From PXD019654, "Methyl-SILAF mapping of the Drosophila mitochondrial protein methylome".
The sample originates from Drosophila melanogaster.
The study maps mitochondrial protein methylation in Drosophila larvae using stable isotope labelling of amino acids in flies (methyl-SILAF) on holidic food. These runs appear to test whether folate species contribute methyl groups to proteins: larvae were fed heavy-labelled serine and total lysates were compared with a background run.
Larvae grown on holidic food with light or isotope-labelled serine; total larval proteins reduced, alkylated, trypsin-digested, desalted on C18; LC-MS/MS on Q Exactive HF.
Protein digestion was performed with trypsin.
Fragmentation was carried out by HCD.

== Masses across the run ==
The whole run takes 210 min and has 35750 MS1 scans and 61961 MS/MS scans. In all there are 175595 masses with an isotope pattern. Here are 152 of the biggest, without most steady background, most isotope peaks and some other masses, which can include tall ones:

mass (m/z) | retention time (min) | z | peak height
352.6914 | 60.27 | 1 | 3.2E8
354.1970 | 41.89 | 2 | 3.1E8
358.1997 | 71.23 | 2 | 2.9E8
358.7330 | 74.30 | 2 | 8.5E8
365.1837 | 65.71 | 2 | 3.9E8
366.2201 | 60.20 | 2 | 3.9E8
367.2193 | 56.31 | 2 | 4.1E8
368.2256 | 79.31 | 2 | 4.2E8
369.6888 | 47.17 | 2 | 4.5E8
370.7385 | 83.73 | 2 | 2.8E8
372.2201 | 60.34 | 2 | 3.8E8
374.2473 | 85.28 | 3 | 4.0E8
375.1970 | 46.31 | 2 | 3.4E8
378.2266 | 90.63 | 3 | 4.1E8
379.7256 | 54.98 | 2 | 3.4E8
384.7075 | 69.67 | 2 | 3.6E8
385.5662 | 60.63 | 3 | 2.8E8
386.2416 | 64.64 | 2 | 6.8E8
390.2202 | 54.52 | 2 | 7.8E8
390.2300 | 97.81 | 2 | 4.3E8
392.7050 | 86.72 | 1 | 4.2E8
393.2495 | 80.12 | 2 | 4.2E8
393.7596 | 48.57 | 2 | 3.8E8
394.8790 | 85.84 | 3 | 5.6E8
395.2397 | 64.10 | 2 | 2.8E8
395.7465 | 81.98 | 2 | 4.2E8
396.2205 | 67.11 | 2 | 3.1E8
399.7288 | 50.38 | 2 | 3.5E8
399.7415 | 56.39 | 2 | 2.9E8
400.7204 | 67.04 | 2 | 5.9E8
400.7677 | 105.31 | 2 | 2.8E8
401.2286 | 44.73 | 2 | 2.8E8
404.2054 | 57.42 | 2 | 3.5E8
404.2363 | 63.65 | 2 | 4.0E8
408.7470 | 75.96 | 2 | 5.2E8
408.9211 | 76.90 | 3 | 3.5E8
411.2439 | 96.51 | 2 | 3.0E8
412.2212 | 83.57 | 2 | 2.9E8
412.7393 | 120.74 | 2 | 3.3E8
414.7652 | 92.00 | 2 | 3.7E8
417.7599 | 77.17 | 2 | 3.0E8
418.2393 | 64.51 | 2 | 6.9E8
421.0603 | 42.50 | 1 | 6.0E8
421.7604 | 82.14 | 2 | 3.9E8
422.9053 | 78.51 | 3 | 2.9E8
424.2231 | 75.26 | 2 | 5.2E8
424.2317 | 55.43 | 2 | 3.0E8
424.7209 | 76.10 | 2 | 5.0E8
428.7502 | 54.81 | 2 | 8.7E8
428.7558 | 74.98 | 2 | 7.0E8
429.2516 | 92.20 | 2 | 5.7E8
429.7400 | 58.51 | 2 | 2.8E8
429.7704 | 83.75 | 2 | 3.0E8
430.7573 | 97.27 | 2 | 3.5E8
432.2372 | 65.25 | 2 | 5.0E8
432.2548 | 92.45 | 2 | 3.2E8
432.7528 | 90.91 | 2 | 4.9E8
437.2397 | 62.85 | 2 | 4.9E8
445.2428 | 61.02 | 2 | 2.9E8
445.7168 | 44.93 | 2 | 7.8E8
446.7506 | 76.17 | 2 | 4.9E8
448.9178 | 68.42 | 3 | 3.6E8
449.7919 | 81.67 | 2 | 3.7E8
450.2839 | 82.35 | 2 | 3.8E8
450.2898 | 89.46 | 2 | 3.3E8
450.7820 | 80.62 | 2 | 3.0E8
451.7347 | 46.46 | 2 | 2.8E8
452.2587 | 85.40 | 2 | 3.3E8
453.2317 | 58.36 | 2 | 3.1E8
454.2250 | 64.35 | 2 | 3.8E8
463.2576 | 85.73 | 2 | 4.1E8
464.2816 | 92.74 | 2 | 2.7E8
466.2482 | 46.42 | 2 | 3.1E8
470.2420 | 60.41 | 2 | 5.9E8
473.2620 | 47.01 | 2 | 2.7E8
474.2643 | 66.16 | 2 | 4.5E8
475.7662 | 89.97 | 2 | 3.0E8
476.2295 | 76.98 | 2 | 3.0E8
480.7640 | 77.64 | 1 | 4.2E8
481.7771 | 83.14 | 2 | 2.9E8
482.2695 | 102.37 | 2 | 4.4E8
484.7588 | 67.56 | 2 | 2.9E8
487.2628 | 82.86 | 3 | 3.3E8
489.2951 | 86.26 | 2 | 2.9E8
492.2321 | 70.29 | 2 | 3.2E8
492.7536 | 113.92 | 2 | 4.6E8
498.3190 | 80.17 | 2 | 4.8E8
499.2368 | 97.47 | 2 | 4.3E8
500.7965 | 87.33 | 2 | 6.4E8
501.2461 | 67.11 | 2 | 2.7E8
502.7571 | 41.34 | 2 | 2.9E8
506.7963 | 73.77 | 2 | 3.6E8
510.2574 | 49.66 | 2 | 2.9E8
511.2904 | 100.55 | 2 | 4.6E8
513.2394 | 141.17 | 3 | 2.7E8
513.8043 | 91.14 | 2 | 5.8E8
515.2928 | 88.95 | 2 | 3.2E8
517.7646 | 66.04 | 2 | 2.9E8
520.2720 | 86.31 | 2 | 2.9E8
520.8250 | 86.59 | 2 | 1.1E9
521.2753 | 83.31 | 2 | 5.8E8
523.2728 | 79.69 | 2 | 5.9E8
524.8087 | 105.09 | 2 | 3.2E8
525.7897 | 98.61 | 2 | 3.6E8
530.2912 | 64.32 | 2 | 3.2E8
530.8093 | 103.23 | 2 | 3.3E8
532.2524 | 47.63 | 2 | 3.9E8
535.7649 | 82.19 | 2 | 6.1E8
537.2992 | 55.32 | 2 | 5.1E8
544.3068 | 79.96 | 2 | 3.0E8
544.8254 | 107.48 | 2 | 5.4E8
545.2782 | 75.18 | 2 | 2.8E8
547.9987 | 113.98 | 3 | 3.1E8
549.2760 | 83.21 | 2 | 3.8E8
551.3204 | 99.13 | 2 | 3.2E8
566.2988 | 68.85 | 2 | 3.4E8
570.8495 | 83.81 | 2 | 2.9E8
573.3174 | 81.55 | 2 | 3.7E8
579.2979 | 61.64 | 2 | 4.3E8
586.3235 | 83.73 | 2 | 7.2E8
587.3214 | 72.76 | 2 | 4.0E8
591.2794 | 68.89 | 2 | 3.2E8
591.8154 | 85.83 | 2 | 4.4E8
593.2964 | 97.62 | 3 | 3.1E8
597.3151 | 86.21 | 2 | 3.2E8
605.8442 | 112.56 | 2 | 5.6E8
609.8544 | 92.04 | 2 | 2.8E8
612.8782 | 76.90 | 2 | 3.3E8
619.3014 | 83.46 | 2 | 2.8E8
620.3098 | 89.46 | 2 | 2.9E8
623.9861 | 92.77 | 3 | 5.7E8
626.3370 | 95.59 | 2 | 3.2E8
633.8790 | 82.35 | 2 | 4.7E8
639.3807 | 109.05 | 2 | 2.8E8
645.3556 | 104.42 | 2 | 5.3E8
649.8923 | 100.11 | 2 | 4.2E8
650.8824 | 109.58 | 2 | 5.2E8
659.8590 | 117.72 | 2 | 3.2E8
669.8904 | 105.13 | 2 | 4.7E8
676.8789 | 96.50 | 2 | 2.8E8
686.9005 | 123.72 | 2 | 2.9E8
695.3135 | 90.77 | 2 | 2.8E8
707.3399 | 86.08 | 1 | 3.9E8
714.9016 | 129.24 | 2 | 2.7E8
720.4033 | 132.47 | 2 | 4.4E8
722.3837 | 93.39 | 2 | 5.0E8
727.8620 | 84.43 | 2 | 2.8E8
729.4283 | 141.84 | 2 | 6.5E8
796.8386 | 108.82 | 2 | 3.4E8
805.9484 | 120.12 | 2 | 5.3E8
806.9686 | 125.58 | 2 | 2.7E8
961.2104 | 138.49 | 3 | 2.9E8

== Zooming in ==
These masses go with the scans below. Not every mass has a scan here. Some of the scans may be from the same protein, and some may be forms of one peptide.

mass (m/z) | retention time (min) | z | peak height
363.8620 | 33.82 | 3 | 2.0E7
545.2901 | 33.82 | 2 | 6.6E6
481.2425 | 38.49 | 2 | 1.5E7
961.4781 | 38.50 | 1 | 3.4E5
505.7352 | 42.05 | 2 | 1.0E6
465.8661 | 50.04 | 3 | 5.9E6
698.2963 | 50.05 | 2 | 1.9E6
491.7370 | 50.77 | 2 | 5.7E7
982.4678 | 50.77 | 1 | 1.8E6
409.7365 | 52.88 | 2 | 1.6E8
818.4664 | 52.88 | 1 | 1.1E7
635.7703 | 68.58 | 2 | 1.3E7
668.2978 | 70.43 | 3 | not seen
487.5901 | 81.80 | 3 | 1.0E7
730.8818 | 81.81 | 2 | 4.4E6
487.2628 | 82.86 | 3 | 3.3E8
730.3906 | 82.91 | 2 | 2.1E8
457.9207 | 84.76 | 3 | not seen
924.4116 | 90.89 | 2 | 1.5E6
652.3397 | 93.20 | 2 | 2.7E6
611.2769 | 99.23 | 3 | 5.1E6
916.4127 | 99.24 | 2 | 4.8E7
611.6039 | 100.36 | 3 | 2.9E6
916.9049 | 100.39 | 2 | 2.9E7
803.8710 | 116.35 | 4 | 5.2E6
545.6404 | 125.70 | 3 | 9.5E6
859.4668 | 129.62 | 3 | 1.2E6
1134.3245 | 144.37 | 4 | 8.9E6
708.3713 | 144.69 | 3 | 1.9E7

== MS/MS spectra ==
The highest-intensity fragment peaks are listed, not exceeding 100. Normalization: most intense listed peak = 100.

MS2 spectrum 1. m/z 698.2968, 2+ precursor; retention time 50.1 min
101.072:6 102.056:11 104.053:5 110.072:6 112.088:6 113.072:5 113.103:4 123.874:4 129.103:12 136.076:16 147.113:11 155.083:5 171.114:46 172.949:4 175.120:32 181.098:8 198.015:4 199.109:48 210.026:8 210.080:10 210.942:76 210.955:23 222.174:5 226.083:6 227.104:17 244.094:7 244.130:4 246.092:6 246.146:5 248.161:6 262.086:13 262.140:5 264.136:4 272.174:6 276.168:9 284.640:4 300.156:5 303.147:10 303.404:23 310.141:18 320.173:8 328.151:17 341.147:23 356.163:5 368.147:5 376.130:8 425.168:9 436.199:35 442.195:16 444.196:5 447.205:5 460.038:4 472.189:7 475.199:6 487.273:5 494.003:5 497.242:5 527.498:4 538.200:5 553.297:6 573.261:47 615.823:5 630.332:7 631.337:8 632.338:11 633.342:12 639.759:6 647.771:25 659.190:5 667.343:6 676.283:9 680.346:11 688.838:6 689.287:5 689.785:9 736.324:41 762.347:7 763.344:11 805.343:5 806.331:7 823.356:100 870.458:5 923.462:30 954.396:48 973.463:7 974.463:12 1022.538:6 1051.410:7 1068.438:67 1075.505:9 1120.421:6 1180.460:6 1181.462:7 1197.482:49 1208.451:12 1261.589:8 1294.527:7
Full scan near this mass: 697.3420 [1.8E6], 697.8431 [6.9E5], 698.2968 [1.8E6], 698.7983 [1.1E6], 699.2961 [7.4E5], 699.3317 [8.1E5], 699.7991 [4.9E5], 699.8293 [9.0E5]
Interpretation: TPENMSYHC[+57.0215]TR (99%)
Protein: Lysosome-associated membrane glycoprotein 5 (Lamp1, Q8SZP0)
Labelled peaks: 102.056 is imm(E) | 104.053 is imm(M) | 110.072 is imm(H) | 112.088 is imm(R-17) | 136.076 is imm(Y) | 171.114 is a2 | 175.120 is y1 | 181.098 is b2-18 | 199.109 is b2 | 226.083 is EN-18 internal | 227.104 is PE internal | 244.094 is EN internal | 246.092 is NM internal | 262.086 is C[+57.0215]T internal | 276.168 is y2 | 300.156 is a3 | 310.141 is b3-18 | 328.151 is b3 | 341.147 is PEN internal | 425.168 is b4-17 | 436.199 is y3 | 442.195 is b4 | 472.189 is b8-17^2 | 573.261 is y4 | 647.771 is y10^2 | 689.287 is precursor-18^2 | 689.785 is precursor-17^2 | 736.324 is y5 | 805.343 is y6-18 | 806.331 is y6-17 | 823.356 is y6 | 954.396 is y7 | 1051.410 is y8-17 | 1068.438 is y8 | 1120.421 is b9 | 1180.460 is y9-17 | 1181.462 is y9-17+i | 1197.482 is y9 | 1294.527 is y10

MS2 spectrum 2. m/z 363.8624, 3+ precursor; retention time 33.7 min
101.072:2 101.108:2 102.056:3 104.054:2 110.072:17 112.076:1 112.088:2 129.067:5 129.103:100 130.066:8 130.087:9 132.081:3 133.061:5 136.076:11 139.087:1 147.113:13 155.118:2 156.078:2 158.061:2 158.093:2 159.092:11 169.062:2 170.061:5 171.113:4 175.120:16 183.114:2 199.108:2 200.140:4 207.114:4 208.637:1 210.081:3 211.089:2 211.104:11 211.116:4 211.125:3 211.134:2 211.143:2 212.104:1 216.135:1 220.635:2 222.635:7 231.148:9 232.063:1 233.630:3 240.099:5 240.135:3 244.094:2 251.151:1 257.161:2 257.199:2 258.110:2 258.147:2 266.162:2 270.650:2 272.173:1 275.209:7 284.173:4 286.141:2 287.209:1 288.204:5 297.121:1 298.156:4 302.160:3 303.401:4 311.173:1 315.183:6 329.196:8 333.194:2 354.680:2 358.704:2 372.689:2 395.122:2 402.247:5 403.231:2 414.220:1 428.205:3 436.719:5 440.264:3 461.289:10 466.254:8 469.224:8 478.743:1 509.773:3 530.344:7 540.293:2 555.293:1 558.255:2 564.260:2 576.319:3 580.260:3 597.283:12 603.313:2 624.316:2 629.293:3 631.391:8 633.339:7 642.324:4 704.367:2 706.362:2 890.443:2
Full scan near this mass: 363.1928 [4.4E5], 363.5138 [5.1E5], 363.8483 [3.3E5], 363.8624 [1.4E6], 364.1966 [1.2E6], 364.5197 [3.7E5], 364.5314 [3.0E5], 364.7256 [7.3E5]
Interpretation: AKEQGDWKK (99%)
Protein: Cytochrome c oxidase subunit 4 (COX4, Q9VIQ8)
Labelled peaks: 101.072 is imm(Q) | 101.108 is imm(K) | 102.056 is imm(E) | 129.103 is y1-18 | 130.087 is y1-17 | 147.113 is y1 | 159.092 is imm(W) | 183.114 is b2-17 | 200.140 is b2 | 222.635 is y3-17^2 | 231.148 is y3^2 | 257.199 is y2-18 | 275.209 is y2 | 311.173 is b3-18 | 372.689 is y6-17^2 | 436.719 is y7-18^2 | 461.289 is y3 | 509.773 is y8^2 | 576.319 is y4 | 629.293 is b6 | 633.339 is y5 | 890.443 is y7

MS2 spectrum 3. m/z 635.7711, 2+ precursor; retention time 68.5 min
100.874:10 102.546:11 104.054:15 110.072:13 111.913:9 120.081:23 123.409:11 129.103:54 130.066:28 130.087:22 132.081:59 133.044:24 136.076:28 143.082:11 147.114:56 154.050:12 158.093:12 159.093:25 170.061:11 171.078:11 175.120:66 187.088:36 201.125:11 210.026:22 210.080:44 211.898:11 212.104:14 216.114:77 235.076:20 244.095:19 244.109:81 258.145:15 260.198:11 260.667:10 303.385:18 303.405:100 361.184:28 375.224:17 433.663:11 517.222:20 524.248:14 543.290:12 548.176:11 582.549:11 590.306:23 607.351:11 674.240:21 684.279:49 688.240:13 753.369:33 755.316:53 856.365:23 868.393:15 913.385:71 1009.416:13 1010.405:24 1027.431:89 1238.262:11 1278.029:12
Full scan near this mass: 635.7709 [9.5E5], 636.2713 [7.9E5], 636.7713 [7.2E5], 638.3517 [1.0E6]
Interpretation: GWNGTAC[+57.0215]YADR (99%)
Protein: Cytochrome c oxidase subunit 4 (COX4, Q9VIQ8)
Labelled peaks: 133.044 is imm(C(cam)) | 136.076 is imm(Y) | 158.093 is y1-17 | 159.093 is imm(W) | 175.120 is y1 | 216.114 is a2 | 244.109 is b2 | 361.184 is y3 | 524.248 is y4 | 684.279 is y5 | 755.316 is y6 | 856.365 is y7 | 913.385 is y8 | 1009.416 is y9-18 | 1010.405 is y9-17 | 1027.431 is y9

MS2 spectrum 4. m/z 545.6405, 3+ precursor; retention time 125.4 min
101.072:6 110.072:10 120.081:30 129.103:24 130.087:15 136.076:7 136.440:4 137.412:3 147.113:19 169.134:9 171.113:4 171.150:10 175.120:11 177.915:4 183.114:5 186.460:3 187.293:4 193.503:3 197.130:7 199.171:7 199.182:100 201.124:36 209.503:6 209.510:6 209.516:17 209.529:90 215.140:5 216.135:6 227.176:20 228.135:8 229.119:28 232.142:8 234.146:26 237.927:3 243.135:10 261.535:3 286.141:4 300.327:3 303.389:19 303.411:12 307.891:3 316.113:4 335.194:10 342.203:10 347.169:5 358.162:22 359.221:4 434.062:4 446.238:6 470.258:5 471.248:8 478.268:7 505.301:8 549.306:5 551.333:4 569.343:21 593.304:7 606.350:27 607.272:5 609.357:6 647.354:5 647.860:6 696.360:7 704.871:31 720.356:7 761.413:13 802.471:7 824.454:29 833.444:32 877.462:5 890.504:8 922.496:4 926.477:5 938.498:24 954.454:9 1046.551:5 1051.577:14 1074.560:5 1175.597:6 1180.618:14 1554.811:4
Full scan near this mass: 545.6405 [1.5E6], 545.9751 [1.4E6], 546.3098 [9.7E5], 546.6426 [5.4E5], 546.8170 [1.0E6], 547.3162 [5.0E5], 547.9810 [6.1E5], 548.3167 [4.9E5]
Interpretation: unidentified

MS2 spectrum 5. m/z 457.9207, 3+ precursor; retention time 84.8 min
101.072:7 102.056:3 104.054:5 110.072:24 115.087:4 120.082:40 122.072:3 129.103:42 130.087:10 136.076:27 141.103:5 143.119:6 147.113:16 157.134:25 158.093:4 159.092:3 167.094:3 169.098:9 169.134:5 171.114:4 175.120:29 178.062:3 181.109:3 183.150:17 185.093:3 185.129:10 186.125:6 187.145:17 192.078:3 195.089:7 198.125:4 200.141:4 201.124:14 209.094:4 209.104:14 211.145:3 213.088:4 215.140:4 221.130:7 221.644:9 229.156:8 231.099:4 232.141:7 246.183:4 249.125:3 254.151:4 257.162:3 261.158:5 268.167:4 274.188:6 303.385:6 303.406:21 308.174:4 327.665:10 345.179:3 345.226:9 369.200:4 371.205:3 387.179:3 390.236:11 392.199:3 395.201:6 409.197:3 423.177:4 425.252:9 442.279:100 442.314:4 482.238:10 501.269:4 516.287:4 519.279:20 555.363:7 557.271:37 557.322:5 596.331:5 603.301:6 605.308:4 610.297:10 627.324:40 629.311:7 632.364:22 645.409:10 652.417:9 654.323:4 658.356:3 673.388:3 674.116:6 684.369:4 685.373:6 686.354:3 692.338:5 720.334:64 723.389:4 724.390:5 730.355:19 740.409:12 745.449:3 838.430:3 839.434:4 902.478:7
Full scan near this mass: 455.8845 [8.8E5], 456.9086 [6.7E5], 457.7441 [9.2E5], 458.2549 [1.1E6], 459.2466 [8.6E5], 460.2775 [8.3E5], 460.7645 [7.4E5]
Interpretation: ADRVDYPLPAVR (99%)
Protein: Cytochrome c oxidase subunit 4 (COX4, Q9VIQ8)
Labelled peaks: 136.076 is imm(Y) | 158.093 is y1-17 | 175.120 is y1 | 221.644 is y4^2 | 257.162 is y2-17 | 268.167 is PAV internal | 274.188 is y2 | 345.226 is y3 | 371.205 is DRV internal | 409.197 is b7^2 | 425.252 is y4-17 | 442.279 is y4 | 555.363 is y5 | 557.271 is b5 | 652.417 is y6 | 692.338 is a6 | 720.334 is b6

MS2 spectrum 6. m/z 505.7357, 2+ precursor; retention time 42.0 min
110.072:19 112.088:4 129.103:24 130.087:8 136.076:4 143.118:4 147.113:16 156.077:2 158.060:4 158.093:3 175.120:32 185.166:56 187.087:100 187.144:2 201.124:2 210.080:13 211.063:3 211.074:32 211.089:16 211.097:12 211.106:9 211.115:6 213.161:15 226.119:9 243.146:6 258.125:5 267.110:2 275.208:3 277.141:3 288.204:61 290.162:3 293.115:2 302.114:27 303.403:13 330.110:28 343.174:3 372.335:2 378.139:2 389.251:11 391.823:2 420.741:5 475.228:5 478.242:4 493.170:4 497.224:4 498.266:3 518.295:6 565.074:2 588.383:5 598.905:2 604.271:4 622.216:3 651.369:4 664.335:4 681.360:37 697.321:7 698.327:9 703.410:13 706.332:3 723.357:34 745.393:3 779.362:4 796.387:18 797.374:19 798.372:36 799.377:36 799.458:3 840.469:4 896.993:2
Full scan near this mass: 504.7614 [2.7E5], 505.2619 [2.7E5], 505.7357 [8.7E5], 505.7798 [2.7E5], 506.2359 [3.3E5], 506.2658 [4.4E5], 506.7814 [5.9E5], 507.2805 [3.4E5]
Interpretation: [+27.9949]-WDYENKK (90%)
Protein: Cytochrome c oxidase subunit 4 (COX4, Q9VIQ8)
Labelled peaks: 129.103 is y1-18 | 130.087 is y1-17 | 136.076 is imm(Y) | 147.113 is y1 | 187.087 is a1 | 275.208 is y2 | 302.114 is a2 | 330.110 is b2 | 389.251 is y3 | 493.170 is b3 | 497.224 is precursor-17^2 | 518.295 is y4 | 622.216 is b4 | 664.335 is y5-17 | 681.360 is y5 | 779.362 is y6-17 | 796.387 is y6

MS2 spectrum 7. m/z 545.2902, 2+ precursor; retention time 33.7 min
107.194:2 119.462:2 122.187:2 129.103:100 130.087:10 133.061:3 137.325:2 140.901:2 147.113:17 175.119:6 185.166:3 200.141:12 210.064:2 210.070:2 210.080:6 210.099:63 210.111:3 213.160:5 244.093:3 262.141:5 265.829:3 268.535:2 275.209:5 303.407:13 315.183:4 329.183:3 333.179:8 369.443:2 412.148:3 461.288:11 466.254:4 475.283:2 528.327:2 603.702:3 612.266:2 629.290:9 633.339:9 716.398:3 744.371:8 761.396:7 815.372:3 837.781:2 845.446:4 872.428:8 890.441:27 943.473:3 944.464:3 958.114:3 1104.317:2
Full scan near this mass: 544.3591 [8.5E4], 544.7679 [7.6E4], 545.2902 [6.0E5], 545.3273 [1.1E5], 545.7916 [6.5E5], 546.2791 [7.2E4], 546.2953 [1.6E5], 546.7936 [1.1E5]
The same neutral mass as scan 2, in a different charge state and at about the same time. Recurring here: scan 2's b2, b6, y1, y2, y3, y5 and y7.
Interpretation: AKEQGDWKK (99%)
Protein: Cytochrome c oxidase subunit 4 (COX4, Q9VIQ8)
Labelled peaks: 129.103 is y1-18 | 130.087 is y1-17 | 147.113 is y1 | 200.141 is b2 | 275.209 is y2 | 329.183 is b3 | 461.288 is y3 | 612.266 is b6-17 | 629.290 is b6 | 633.339 is y5 | 744.371 is y6-17 | 761.396 is y6 | 815.372 is b7 | 872.428 is y7-18 | 890.441 is y7 | 943.473 is b8

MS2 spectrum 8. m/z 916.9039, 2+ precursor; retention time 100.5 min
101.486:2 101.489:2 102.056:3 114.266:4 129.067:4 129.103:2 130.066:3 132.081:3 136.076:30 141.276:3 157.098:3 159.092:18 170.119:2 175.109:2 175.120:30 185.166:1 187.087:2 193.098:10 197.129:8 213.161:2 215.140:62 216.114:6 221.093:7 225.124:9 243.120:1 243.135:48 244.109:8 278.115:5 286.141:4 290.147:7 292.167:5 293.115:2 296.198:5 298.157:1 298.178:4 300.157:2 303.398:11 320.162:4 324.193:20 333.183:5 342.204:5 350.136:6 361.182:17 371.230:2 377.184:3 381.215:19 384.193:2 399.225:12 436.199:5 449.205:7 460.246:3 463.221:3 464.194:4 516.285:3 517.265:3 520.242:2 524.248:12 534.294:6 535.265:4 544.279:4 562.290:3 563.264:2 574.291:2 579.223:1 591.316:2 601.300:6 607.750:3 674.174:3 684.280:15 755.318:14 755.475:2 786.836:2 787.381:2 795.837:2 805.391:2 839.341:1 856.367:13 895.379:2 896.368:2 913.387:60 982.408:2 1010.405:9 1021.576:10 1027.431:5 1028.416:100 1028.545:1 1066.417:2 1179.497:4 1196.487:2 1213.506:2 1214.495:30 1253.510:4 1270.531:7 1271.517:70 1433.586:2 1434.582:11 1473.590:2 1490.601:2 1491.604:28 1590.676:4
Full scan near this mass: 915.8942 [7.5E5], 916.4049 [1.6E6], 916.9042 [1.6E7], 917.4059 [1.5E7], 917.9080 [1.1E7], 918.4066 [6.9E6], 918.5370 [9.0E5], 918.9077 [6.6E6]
Compared with scan 3, the neutral mass is about 562.27 Da heavier. The peaks in common include that scan's y1, y3, y4, y5, y6, y7 and y8.
Interpretation: EIVGYGWN[+0.9840]GTAC[+57.0215]YADR (99%)
Protein: Cytochrome c oxidase subunit 4 (COX4, Q9VIQ8)
Labelled peaks: 102.056 is a1 | 129.103 is VG-28 internal | 136.076 is imm(Y) | 157.098 is VG internal | 159.092 is imm(W) | 175.120 is y1 | 185.166 is IV-28 internal | 193.098 is GY-28 internal | 213.161 is IV internal | 215.140 is a2 | 216.114 is GW-28 internal | 221.093 is GY internal | 225.124 is b2-18 | 243.135 is b2 | 244.109 is GW internal | 278.115 is GYG internal | 290.147 is y2 | 320.162 is VGY internal | 324.193 is b3-18 | 342.204 is b3 | 350.136 is YAD internal | 361.182 is y3 | 371.230 is a4 | 377.184 is VGYG internal | 381.215 is b4-18 | 399.225 is b4 | 464.194 is GYGW internal | 524.248 is y4 | 534.294 is a5 | 544.279 is b5-18 | 562.290 is b5 | 601.300 is b6-18 | 607.750 is y10^2 | 684.280 is y5 | 755.318 is y6 | 786.836 is y14-18^2 | 787.381 is b7-18 | 795.837 is y14^2 | 805.391 is b7 | 839.341 is y7-17 | 856.367 is y7 | 895.379 is y8-18 | 896.368 is y8-17 | 913.387 is y8 | 1010.405 is y9-18 | 1028.416 is y9 | 1196.487 is y10-18 | 1214.495 is y10 | 1253.510 is y11-18 | 1271.517 is y11 | 1434.582 is y12 | 1473.590 is y13-18 | 1491.604 is y13 | 1590.676 is y14

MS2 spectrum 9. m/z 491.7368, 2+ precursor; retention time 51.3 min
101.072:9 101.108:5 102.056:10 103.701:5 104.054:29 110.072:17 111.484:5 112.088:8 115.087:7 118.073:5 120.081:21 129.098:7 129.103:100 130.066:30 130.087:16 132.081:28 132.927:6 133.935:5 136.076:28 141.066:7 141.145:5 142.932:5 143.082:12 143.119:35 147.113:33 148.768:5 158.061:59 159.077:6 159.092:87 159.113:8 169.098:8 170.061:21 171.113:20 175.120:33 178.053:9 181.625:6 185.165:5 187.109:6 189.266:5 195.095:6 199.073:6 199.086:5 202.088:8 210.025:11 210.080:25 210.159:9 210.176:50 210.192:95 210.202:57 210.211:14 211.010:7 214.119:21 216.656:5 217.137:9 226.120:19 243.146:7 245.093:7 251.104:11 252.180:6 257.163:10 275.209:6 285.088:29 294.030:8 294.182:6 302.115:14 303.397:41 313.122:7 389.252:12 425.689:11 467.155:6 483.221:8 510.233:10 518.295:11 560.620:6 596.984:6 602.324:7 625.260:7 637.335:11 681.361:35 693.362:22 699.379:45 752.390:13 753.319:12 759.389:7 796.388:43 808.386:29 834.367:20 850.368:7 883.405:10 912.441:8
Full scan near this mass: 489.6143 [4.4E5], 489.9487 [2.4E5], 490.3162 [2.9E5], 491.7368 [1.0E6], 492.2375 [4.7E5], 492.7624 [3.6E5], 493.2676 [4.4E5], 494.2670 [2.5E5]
Relative to scan 6, the neutral mass is about 28.00 Da lighter. The peaks in common include scan 6's y1, y2, y3, y4, y5 and y6. Shifted by that mass: scan 6's b2 to 302.115.
Interpretation: WDYENKK (99%)
Protein: Cytochrome c oxidase subunit 4 (COX4, Q9VIQ8)
Labelled peaks: 101.108 is imm(K) | 102.056 is imm(E) | 129.103 is y1-18 | 130.087 is y1-17 | 136.076 is imm(Y) | 147.113 is y1 | 159.092 is imm(W) | 275.209 is y2 | 302.115 is b2 | 389.252 is y3 | 483.221 is precursor-17^2 | 518.295 is y4 | 681.361 is y5 | 796.388 is y6

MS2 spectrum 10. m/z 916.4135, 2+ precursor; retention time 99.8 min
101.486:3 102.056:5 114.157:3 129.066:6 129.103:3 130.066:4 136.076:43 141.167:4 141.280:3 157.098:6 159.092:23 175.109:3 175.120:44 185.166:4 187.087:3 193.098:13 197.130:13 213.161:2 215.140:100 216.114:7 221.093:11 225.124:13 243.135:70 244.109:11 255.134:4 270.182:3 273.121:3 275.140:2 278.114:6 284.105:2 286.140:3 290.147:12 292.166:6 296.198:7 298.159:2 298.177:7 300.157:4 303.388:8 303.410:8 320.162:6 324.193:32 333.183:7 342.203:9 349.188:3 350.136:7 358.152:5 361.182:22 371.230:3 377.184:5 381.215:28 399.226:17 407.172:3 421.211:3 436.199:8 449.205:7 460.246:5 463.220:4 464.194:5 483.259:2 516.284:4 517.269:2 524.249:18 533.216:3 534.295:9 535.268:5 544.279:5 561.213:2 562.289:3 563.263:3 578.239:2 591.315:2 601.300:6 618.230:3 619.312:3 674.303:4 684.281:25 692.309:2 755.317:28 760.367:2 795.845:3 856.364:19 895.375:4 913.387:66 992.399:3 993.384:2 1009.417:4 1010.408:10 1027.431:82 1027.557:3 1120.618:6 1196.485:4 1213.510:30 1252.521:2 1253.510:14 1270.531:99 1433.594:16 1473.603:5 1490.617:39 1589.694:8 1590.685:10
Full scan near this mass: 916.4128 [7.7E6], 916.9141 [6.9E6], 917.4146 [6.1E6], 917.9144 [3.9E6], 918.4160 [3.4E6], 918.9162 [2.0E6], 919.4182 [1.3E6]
Compared with scan 8, this peptide measures about 0.98 Da lighter. The peaks in common include that scan's y1, y2, y3, y4, y5, y6, y7 and y8. Moved by the same mass: scan 8's y9 to 1027.431, y10 to 1213.510, y11 to 1270.531, y12 to 1433.594, y13 to 1490.617.
Interpretation: EIVGYGWNGTAC[+57.0215]YADR (99%)
Protein: Cytochrome c oxidase subunit 4 (COX4, Q9VIQ8)
Labelled peaks: 102.056 is a1 | 129.103 is VG-28 internal | 136.076 is imm(Y) | 157.098 is VG internal | 159.092 is imm(W) | 175.120 is y1 | 185.166 is IV-28 internal | 193.098 is GY-28 internal | 213.161 is IV internal | 215.140 is a2 | 216.114 is GW-28 internal | 221.093 is GY internal | 225.124 is b2-18 | 243.135 is b2 | 244.109 is GW internal | 270.182 is IVG internal | 273.121 is y2-17 | 278.114 is GYG internal | 290.147 is y2 | 320.162 is VGY internal | 324.193 is b3-18 | 342.203 is b3 | 350.136 is YAD internal | 358.152 is GWN internal | 361.182 is y3 | 371.230 is a4 | 377.184 is VGYG internal | 381.215 is b4-18 | 399.226 is b4 | 407.172 is YGW internal | 464.194 is GYGW internal | 524.249 is y4 | 534.295 is a5 | 544.279 is b5-18 | 562.289 is b5 | 591.315 is a6 | 601.300 is b6-18 | 619.312 is b6 | 684.281 is y5 | 755.317 is y6 | 856.364 is y7 | 895.375 is y8-18 | 913.387 is y8 | 1009.417 is y9-18 | 1010.408 is y9-17 | 1027.431 is y9 | 1196.485 is y10-17 | 1213.510 is y10 | 1252.521 is y11-18 | 1253.510 is y11-17 | 1270.531 is y11 | 1433.594 is y12 | 1473.603 is y13-17 | 1490.617 is y13 | 1589.694 is y14 | 1590.685 is y14+i

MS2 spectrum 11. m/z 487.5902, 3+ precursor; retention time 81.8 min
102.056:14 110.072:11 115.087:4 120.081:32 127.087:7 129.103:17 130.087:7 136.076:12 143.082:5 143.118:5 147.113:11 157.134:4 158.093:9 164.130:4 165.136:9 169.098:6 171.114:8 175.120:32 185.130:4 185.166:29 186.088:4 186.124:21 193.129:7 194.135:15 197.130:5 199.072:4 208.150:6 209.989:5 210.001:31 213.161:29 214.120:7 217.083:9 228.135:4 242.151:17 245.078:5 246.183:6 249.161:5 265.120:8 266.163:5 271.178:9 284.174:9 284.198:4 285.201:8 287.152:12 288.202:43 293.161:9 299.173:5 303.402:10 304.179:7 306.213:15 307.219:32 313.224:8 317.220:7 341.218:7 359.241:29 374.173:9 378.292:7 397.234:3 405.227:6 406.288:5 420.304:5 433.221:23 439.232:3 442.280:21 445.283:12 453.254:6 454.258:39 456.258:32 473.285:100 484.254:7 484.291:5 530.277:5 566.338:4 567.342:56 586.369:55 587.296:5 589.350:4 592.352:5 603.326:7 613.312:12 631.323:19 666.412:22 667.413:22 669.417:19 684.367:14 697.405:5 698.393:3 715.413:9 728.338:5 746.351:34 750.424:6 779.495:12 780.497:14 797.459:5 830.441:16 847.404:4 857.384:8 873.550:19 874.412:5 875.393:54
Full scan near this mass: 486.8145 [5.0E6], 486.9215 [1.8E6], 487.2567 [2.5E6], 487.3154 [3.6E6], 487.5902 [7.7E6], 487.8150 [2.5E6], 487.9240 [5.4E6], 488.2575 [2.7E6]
Interpretation: FREPTN[+0.9840]EINALR (99%)
Protein: Cytochrome c oxidase subunit 4 (COX4, Q9VIQ8)
Labelled peaks: 102.056 is imm(E) | 120.081 is imm(F) | 157.134 is AL-28 internal | 158.093 is y1-17 | 175.120 is y1 | 185.130 is AL internal | 186.088 is NA internal | 199.072 is TN[+0.9840]-18 internal | 217.083 is TN[+0.9840] internal | 228.135 is IN internal | 245.078 is N[+0.9840]E internal | 271.178 is y2-17 | 287.152 is b2-17 | 288.202 is y2 | 299.173 is INA internal | 304.179 is b2 | 359.241 is y3 | 405.227 is a3 | 433.221 is b3 | 456.258 is y4-17 | 473.285 is y4 | 484.254 is REPT internal | 530.277 is b4 | 586.369 is y5 | 603.326 is a5 | 613.312 is b5-18 | 631.323 is b5 | 697.405 is y6-18 | 715.413 is y6 | 728.338 is b6-18 | 746.351 is b6 | 830.441 is y7 | 847.404 is a7 | 857.384 is b7-18 | 875.393 is b7

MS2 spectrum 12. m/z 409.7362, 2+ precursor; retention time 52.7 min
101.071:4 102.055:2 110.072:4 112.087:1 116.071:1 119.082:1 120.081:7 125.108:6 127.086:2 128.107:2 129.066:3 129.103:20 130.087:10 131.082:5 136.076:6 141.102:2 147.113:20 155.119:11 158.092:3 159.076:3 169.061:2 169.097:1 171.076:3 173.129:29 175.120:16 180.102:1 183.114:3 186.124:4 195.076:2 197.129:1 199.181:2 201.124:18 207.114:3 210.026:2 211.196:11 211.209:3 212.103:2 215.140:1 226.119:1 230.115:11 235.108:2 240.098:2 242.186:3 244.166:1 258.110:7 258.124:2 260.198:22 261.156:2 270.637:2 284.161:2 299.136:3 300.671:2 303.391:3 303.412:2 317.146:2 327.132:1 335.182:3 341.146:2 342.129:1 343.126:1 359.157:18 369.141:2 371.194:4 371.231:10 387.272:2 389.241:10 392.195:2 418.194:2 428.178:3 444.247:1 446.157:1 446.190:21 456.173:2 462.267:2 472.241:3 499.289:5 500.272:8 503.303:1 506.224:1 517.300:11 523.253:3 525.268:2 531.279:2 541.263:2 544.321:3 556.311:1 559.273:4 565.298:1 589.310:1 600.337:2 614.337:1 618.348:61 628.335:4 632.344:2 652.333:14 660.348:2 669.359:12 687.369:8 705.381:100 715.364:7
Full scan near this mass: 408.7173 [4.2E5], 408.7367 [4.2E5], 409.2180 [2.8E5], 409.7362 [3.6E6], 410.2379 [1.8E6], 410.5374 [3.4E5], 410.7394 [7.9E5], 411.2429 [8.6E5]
Interpretation: LSTQEIK (99%)
Protein: Cytochrome c oxidase subunit 4 (COX4, Q9VIQ8)
Labelled peaks: 101.071 is imm(Q) | 102.055 is imm(E) | 129.103 is y1-18 | 130.087 is y1-17 | 147.113 is y1 | 173.129 is a2 | 183.114 is b2-18 | 201.124 is b2 | 212.103 is TQ-18 internal | 230.115 is TQ internal | 240.098 is QE-18 internal | 242.186 is y2-18 | 258.110 is QE internal | 260.198 is y2 | 284.161 is b3-18 | 299.136 is STQ-18 internal | 300.671 is y5-18^2 | 317.146 is STQ internal | 341.146 is TQE-18 internal | 359.157 is TQE internal | 371.194 is QEI internal | 371.231 is y3-18 | 389.241 is y3 | 446.190 is STQE internal | 472.241 is TQEI internal | 499.289 is y4-18 | 500.272 is y4-17 | 517.300 is y4 | 531.279 is a5 | 541.263 is b5-18 | 559.273 is b5 | 600.337 is y5-18 | 618.348 is y5 | 687.369 is y6-18 | 705.381 is y6

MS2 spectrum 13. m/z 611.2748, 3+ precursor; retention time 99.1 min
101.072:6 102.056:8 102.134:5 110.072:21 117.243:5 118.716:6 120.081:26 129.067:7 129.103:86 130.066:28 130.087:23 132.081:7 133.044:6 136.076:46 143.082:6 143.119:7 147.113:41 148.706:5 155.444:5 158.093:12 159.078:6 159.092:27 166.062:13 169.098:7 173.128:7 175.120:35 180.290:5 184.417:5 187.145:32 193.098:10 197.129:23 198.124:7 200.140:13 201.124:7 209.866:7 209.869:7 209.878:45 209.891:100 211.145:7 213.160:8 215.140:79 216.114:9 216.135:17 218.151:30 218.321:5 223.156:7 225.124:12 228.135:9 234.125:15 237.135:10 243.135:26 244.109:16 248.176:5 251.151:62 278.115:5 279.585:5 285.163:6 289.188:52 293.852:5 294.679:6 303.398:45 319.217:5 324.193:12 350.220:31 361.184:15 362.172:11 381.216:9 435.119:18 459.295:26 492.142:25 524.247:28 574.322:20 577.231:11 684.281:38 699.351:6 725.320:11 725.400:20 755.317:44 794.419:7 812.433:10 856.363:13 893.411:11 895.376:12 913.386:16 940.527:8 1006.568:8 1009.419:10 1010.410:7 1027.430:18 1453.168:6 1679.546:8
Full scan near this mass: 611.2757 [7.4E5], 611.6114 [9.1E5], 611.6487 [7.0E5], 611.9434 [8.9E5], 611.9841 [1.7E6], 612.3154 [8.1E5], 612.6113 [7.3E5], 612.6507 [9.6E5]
The same neutral mass as scan 10, at another charge. Recurring here: that scan's y1, y3, y4, y5, y6, y7, y8 and y9.
Interpretation: EIVGYGWNGTAC[+57.0215]YADR (99%)
Protein: Cytochrome c oxidase subunit 4 (COX4, Q9VIQ8)
Labelled peaks: 102.056 is a1 | 133.044 is imm(C(cam)) | 136.076 is imm(Y) | 158.093 is y1-17 | 159.092 is imm(W) | 175.120 is y1 | 215.140 is a2 | 225.124 is b2-18 | 243.135 is b2 | 278.115 is GYG internal | 324.193 is b3-18 | 361.184 is y3 | 381.216 is b4-18 | 524.247 is y4 | 684.281 is y5 | 755.317 is y6 | 856.363 is y7 | 895.376 is y8-18 | 913.386 is y8 | 1009.419 is y9-18 | 1010.410 is y9-17 | 1027.430 is y9

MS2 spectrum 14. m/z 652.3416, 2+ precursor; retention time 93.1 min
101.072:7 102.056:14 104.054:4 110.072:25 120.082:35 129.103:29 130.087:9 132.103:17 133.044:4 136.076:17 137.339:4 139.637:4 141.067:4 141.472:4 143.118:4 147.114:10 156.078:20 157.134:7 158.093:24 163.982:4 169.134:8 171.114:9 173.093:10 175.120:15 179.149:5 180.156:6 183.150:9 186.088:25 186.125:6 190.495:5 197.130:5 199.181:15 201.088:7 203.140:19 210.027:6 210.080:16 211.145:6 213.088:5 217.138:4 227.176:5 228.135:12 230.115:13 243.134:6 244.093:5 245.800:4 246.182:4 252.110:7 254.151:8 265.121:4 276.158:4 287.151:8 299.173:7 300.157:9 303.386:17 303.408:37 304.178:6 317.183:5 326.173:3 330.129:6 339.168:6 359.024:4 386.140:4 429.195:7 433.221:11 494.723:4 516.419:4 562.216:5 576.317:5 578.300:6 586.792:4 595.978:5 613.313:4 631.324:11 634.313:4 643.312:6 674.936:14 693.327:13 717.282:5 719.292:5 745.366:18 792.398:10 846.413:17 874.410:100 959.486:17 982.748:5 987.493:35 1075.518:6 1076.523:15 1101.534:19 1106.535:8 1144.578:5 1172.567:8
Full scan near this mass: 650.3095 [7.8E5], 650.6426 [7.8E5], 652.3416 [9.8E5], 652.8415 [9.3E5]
Against scan 11, this peptide measures about 157.08 Da lighter. Shared peaks include that scan's b2, b3 and b5.
Interpretation: FREPTNEINAL (99%)
Protein: Cytochrome c oxidase subunit 4 (COX4, Q9VIQ8)
Labelled peaks: 102.056 is imm(E) | 120.082 is imm(F) | 132.103 is y1 | 203.140 is y2 | 287.151 is b2-17 | 299.173 is y3-18 | 300.157 is y3-17 | 304.178 is b2 | 317.183 is y3 | 429.195 is b7-17^2 | 433.221 is b3 | 586.792 is b10^2 | 613.313 is b5-18 | 631.324 is b5 | 745.366 is b6 | 846.413 is a7 | 874.410 is b7 | 987.493 is b8 | 1101.534 is b9 | 1144.578 is a10 | 1172.567 is b10

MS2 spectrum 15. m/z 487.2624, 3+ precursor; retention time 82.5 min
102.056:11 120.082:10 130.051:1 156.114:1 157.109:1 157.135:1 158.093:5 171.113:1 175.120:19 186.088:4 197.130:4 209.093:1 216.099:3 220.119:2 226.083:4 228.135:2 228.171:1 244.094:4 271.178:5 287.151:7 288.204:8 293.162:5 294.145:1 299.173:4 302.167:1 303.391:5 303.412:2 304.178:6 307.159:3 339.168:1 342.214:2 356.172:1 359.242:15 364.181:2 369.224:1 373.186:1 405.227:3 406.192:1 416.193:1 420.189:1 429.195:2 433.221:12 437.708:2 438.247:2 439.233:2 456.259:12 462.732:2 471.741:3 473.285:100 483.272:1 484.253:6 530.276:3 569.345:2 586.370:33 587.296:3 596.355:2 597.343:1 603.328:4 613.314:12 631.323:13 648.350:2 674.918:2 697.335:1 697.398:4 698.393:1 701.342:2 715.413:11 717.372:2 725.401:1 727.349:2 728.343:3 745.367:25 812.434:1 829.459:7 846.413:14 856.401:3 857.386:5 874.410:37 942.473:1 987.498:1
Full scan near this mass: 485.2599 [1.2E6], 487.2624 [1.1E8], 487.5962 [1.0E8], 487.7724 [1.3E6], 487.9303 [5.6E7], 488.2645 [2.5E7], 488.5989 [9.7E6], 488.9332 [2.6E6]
Relative to scan 11, the neutral mass is about 0.98 Da lighter. Recurring here: scan 11's b4, b5, y1, y2, y3, y4, y5 and y6. Moved by the same mass: that scan's b6 to 745.367, b7 to 874.410, y7 to 829.459.
Interpretation: FREPTNEINALR (99%)
Protein: Cytochrome c oxidase subunit 4 (COX4, Q9VIQ8)
Labelled peaks: 102.056 is imm(E) | 120.082 is imm(F) | 157.109 is y1-18 | 158.093 is y1-17 | 175.120 is y1 | 186.088 is NA internal | 216.099 is TN internal | 226.083 is NE-18 internal | 228.135 is IN internal | 244.094 is NE internal | 271.178 is y2-17 | 287.151 is b2-17 | 288.204 is y2 | 299.173 is INA internal | 304.178 is b2 | 307.159 is b5-18^2 | 342.214 is y3-17 | 359.242 is y3 | 364.181 is b6-18^2 | 373.186 is b6^2 | 405.227 is a3 | 416.193 is b3-17 | 429.195 is b7-17^2 | 433.221 is b3 | 437.708 is b7^2 | 456.259 is y4-17 | 473.285 is y4 | 484.253 is REPT internal | 530.276 is b4 | 569.345 is y5-17 | 586.370 is y5 | 603.328 is a5 | 613.314 is b5-18 | 631.323 is b5 | 697.398 is y6-18 | 698.393 is y6-17 | 715.413 is y6 | 717.372 is a6 | 727.349 is b6-18 | 728.343 is b6-17 | 745.367 is b6 | 812.434 is y7-17 | 829.459 is y7 | 846.413 is a7 | 856.401 is b7-18 | 857.386 is b7-17 | 874.410 is b7 | 987.498 is b8

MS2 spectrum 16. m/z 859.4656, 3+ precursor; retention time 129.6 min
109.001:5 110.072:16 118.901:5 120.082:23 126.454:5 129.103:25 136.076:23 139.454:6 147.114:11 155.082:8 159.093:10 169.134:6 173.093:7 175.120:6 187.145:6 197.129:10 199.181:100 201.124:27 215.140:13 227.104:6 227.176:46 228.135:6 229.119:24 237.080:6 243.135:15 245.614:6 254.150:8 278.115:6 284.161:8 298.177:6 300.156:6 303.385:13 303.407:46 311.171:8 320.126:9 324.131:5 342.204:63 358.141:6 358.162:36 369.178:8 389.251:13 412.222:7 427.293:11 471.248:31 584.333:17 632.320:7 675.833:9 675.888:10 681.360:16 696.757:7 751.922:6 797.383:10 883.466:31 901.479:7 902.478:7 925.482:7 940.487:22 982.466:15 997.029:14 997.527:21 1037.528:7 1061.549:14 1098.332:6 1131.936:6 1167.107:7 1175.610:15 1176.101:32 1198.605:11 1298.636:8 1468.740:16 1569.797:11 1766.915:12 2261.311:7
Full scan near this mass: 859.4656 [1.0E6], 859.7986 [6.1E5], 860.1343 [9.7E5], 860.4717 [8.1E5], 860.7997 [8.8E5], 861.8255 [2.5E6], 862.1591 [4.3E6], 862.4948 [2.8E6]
Relative to scan 9, this peptide measures about 1593.92 Da heavier. Shared peaks include that scan's y1, y3 and y5.
Interpretation: IIDLEINPVTGLTSKWDYENKK (99%)
Protein: Cytochrome c oxidase subunit 4 (COX4, Q9VIQ8)
Labelled peaks: 129.103 is y1-18 | 136.076 is imm(Y) | 147.114 is y1 | 159.093 is imm(W) | 169.134 is PV-28 internal | 187.145 is LT-28 internal | 197.129 is PV internal | 199.181 is a2 | 201.124 is VT internal | 215.140 is LT internal | 227.176 is b2 | 228.135 is IN internal | 229.119 is ID internal | 243.135 is LE internal | 298.177 is PVT internal | 311.171 is NPV internal | 342.204 is b3 | 358.162 is DLE internal | 389.251 is y3 | 412.222 is NPVT internal | 471.248 is IDLE internal | 584.333 is b5 | 681.360 is y5 | 883.466 is y15^2 | 940.487 is y16^2 | 982.466 is y7 | 997.029 is y17^2 | 997.527 is y17^2+i | 1061.549 is y18^2 | 1175.610 is y20^2 | 1298.636 is y10 | 1468.740 is y12 | 1569.797 is y13

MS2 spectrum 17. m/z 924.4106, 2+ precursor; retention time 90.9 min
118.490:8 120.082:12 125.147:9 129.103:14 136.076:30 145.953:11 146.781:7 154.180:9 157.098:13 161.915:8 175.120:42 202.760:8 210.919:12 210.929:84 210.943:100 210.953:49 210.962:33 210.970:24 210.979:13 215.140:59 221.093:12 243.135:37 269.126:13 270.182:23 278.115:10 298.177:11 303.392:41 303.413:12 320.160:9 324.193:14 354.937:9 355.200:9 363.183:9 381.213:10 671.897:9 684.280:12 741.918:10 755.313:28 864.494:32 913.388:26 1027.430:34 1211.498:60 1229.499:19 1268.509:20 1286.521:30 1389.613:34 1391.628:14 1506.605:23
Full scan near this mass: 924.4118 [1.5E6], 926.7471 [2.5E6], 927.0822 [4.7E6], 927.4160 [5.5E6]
Relative to scan 10, the neutral mass is about 15.99 Da heavier. The peaks in common include scan 10's b2, y1, y5, y6, y8 and y9. Moved by the same mass: that scan's y10 to 1229.499, y11 to 1286.521, y13 to 1506.605.
Interpretation: EIVGYGW[+15.9949]NGTAC[+57.0215]YADR (90%)
Protein: Cytochrome c oxidase subunit 4 (COX4, Q9VIQ8)
Labelled peaks: 136.076 is imm(Y) | 175.120 is y1 | 215.140 is a2 | 243.135 is b2 | 270.182 is IVG internal | 278.115 is GYG internal | 320.160 is VGY internal | 324.193 is b3-18 | 381.213 is b4-18 | 684.280 is y5 | 755.313 is y6 | 913.388 is y8 | 1027.430 is y9 | 1211.498 is y10-18 | 1229.499 is y10 | 1268.509 is y11-18 | 1286.521 is y11 | 1506.605 is y13

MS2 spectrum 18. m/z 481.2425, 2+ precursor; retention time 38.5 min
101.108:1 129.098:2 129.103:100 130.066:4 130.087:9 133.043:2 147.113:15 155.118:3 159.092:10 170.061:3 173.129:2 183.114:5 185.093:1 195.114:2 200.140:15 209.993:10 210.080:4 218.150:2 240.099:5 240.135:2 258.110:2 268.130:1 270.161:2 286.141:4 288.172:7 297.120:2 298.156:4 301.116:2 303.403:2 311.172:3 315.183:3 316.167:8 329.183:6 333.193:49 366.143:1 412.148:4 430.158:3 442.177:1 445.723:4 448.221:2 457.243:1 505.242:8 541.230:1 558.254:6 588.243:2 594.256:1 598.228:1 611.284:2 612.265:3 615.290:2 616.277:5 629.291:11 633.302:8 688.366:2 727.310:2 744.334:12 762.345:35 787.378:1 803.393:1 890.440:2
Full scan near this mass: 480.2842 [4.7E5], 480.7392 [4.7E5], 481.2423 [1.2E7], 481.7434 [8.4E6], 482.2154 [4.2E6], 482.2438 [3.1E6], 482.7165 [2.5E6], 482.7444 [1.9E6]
Against scan 2, the neutral mass is about 128.09 Da lighter. Recurring here: scan 2's b2, b6 and y1. Moved by the same mass, divided by the ion's charge: that scan's y3 to 333.193 (y2 here), y4 to 448.221 (y3 here), y5 to 505.242 (y4 here), y7 to 762.345 (y6 here), y8^2 to 445.723 (y7^2 here).
Interpretation: AKEQGDWK (99%)
Protein: Cytochrome c oxidase subunit 4 (COX4, Q9VIQ8)
Labelled peaks: 101.108 is imm(K) | 129.103 is y1-18 | 130.087 is y1-17 | 147.113 is y1 | 159.092 is imm(W) | 183.114 is b2-17 | 200.140 is b2 | 240.099 is EQ-18 internal | 258.110 is EQ internal | 301.116 is QGD internal | 311.172 is b3-18 | 315.183 is y2-18 | 316.167 is y2-17 | 329.183 is b3 | 333.193 is y2 | 430.158 is EQGD internal | 445.723 is y7^2 | 448.221 is y3 | 457.243 is b4 | 505.242 is y4 | 611.284 is b6-18 | 612.265 is b6-17 | 615.290 is y5-18 | 616.277 is y5-17 | 629.291 is b6 | 633.302 is y5 | 744.334 is y6-18 | 762.345 is y6 | 890.440 is y7

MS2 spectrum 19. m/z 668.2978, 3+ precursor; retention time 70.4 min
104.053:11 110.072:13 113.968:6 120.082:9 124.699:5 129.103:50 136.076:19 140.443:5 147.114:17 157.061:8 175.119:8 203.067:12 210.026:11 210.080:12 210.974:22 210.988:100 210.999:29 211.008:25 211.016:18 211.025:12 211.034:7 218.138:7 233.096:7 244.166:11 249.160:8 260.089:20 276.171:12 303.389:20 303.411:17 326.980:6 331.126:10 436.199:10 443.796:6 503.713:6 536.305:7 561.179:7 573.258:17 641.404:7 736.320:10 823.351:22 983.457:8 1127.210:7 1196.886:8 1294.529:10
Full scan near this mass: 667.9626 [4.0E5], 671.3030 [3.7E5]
Interpretation: SDGAFKTPENMSYHC[+57.0215]TR at M+2 (99%)
Protein: Lysosome-associated membrane glycoprotein 5 (Lamp1, Q8SZP0)
Labelled peaks: 104.053 is imm(M) | 110.072 is imm(H) | 120.082 is imm(F) | 136.076 is imm(Y) | 175.119 is y1 | 203.067 is b2 | 260.089 is b3 | 276.171 is y2 | 331.126 is b4 | 436.199 is y3 | 573.258 is y4 | 736.320 is y5 | 823.351 is y6 | 1294.529 is y10

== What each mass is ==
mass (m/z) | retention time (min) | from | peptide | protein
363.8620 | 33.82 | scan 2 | AKEQGDWKK | COX4
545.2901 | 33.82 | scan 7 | AKEQGDWKK | COX4
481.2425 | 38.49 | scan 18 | AKEQGDWK | COX4
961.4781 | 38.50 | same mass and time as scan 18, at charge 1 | AKEQGDWK | COX4
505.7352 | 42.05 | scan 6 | [+27.9949]-WDYENKK | COX4
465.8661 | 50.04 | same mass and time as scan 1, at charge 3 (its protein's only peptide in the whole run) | TPENMSYHC[+57.0215]TR | Lamp1 (rests on one peptide)
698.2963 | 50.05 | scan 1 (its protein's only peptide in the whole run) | TPENMSYHC[+57.0215]TR | Lamp1 (rests on one peptide)
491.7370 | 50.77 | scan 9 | WDYENKK | COX4
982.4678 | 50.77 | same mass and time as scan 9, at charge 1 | WDYENKK | COX4
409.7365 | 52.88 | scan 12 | LSTQEIK | COX4
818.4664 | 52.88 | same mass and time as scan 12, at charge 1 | LSTQEIK | COX4
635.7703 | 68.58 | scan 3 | GWNGTAC[+57.0215]YADR | COX4
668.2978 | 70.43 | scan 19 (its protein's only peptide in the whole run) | SDGAFKTPENMSYHC[+57.0215]TR at M+2 | Lamp1 (rests on one peptide)
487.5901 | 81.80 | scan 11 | FREPTN[+0.9840]EINALR | COX4
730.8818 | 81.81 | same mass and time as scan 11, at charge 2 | FREPTN[+0.9840]EINALR | COX4
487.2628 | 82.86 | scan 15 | FREPTNEINALR | COX4
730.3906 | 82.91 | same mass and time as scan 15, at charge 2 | FREPTNEINALR | COX4
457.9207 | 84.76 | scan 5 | ADRVDYPLPAVR | COX4
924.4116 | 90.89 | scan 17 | EIVGYGW[+15.9949]NGTAC[+57.0215]YADR | COX4
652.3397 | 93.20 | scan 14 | FREPTNEINAL | COX4
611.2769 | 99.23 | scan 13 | EIVGYGWNGTAC[+57.0215]YADR | COX4
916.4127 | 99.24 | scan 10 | EIVGYGWNGTAC[+57.0215]YADR | COX4
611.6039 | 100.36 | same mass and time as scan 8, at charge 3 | EIVGYGWN[+0.9840]GTAC[+57.0215]YADR | COX4
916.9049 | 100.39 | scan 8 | EIVGYGWN[+0.9840]GTAC[+57.0215]YADR | COX4
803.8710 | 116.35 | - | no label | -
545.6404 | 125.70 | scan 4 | no label | -
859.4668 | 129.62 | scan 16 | IIDLEINPVTGLTSKWDYENKK | COX4
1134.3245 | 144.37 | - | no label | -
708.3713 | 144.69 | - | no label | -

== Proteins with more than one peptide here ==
- Scans 1 and 19: 2 peptides of Lysosome-associated membrane glycoprotein 5 (Lamp1, Q8SZP0). These scans cover residues 216-232 of its 318 residues.
- Scans 2, 3, 5, 6, 7, 8, 9, 10, 11, 12, 13, 14, 15, 16, 17 and 18: 10 peptides of Cytochrome c oxidase subunit 4 (COX4, Q9VIQ8). These scans cover residues 40-92 and 158-179 of its 182 residues.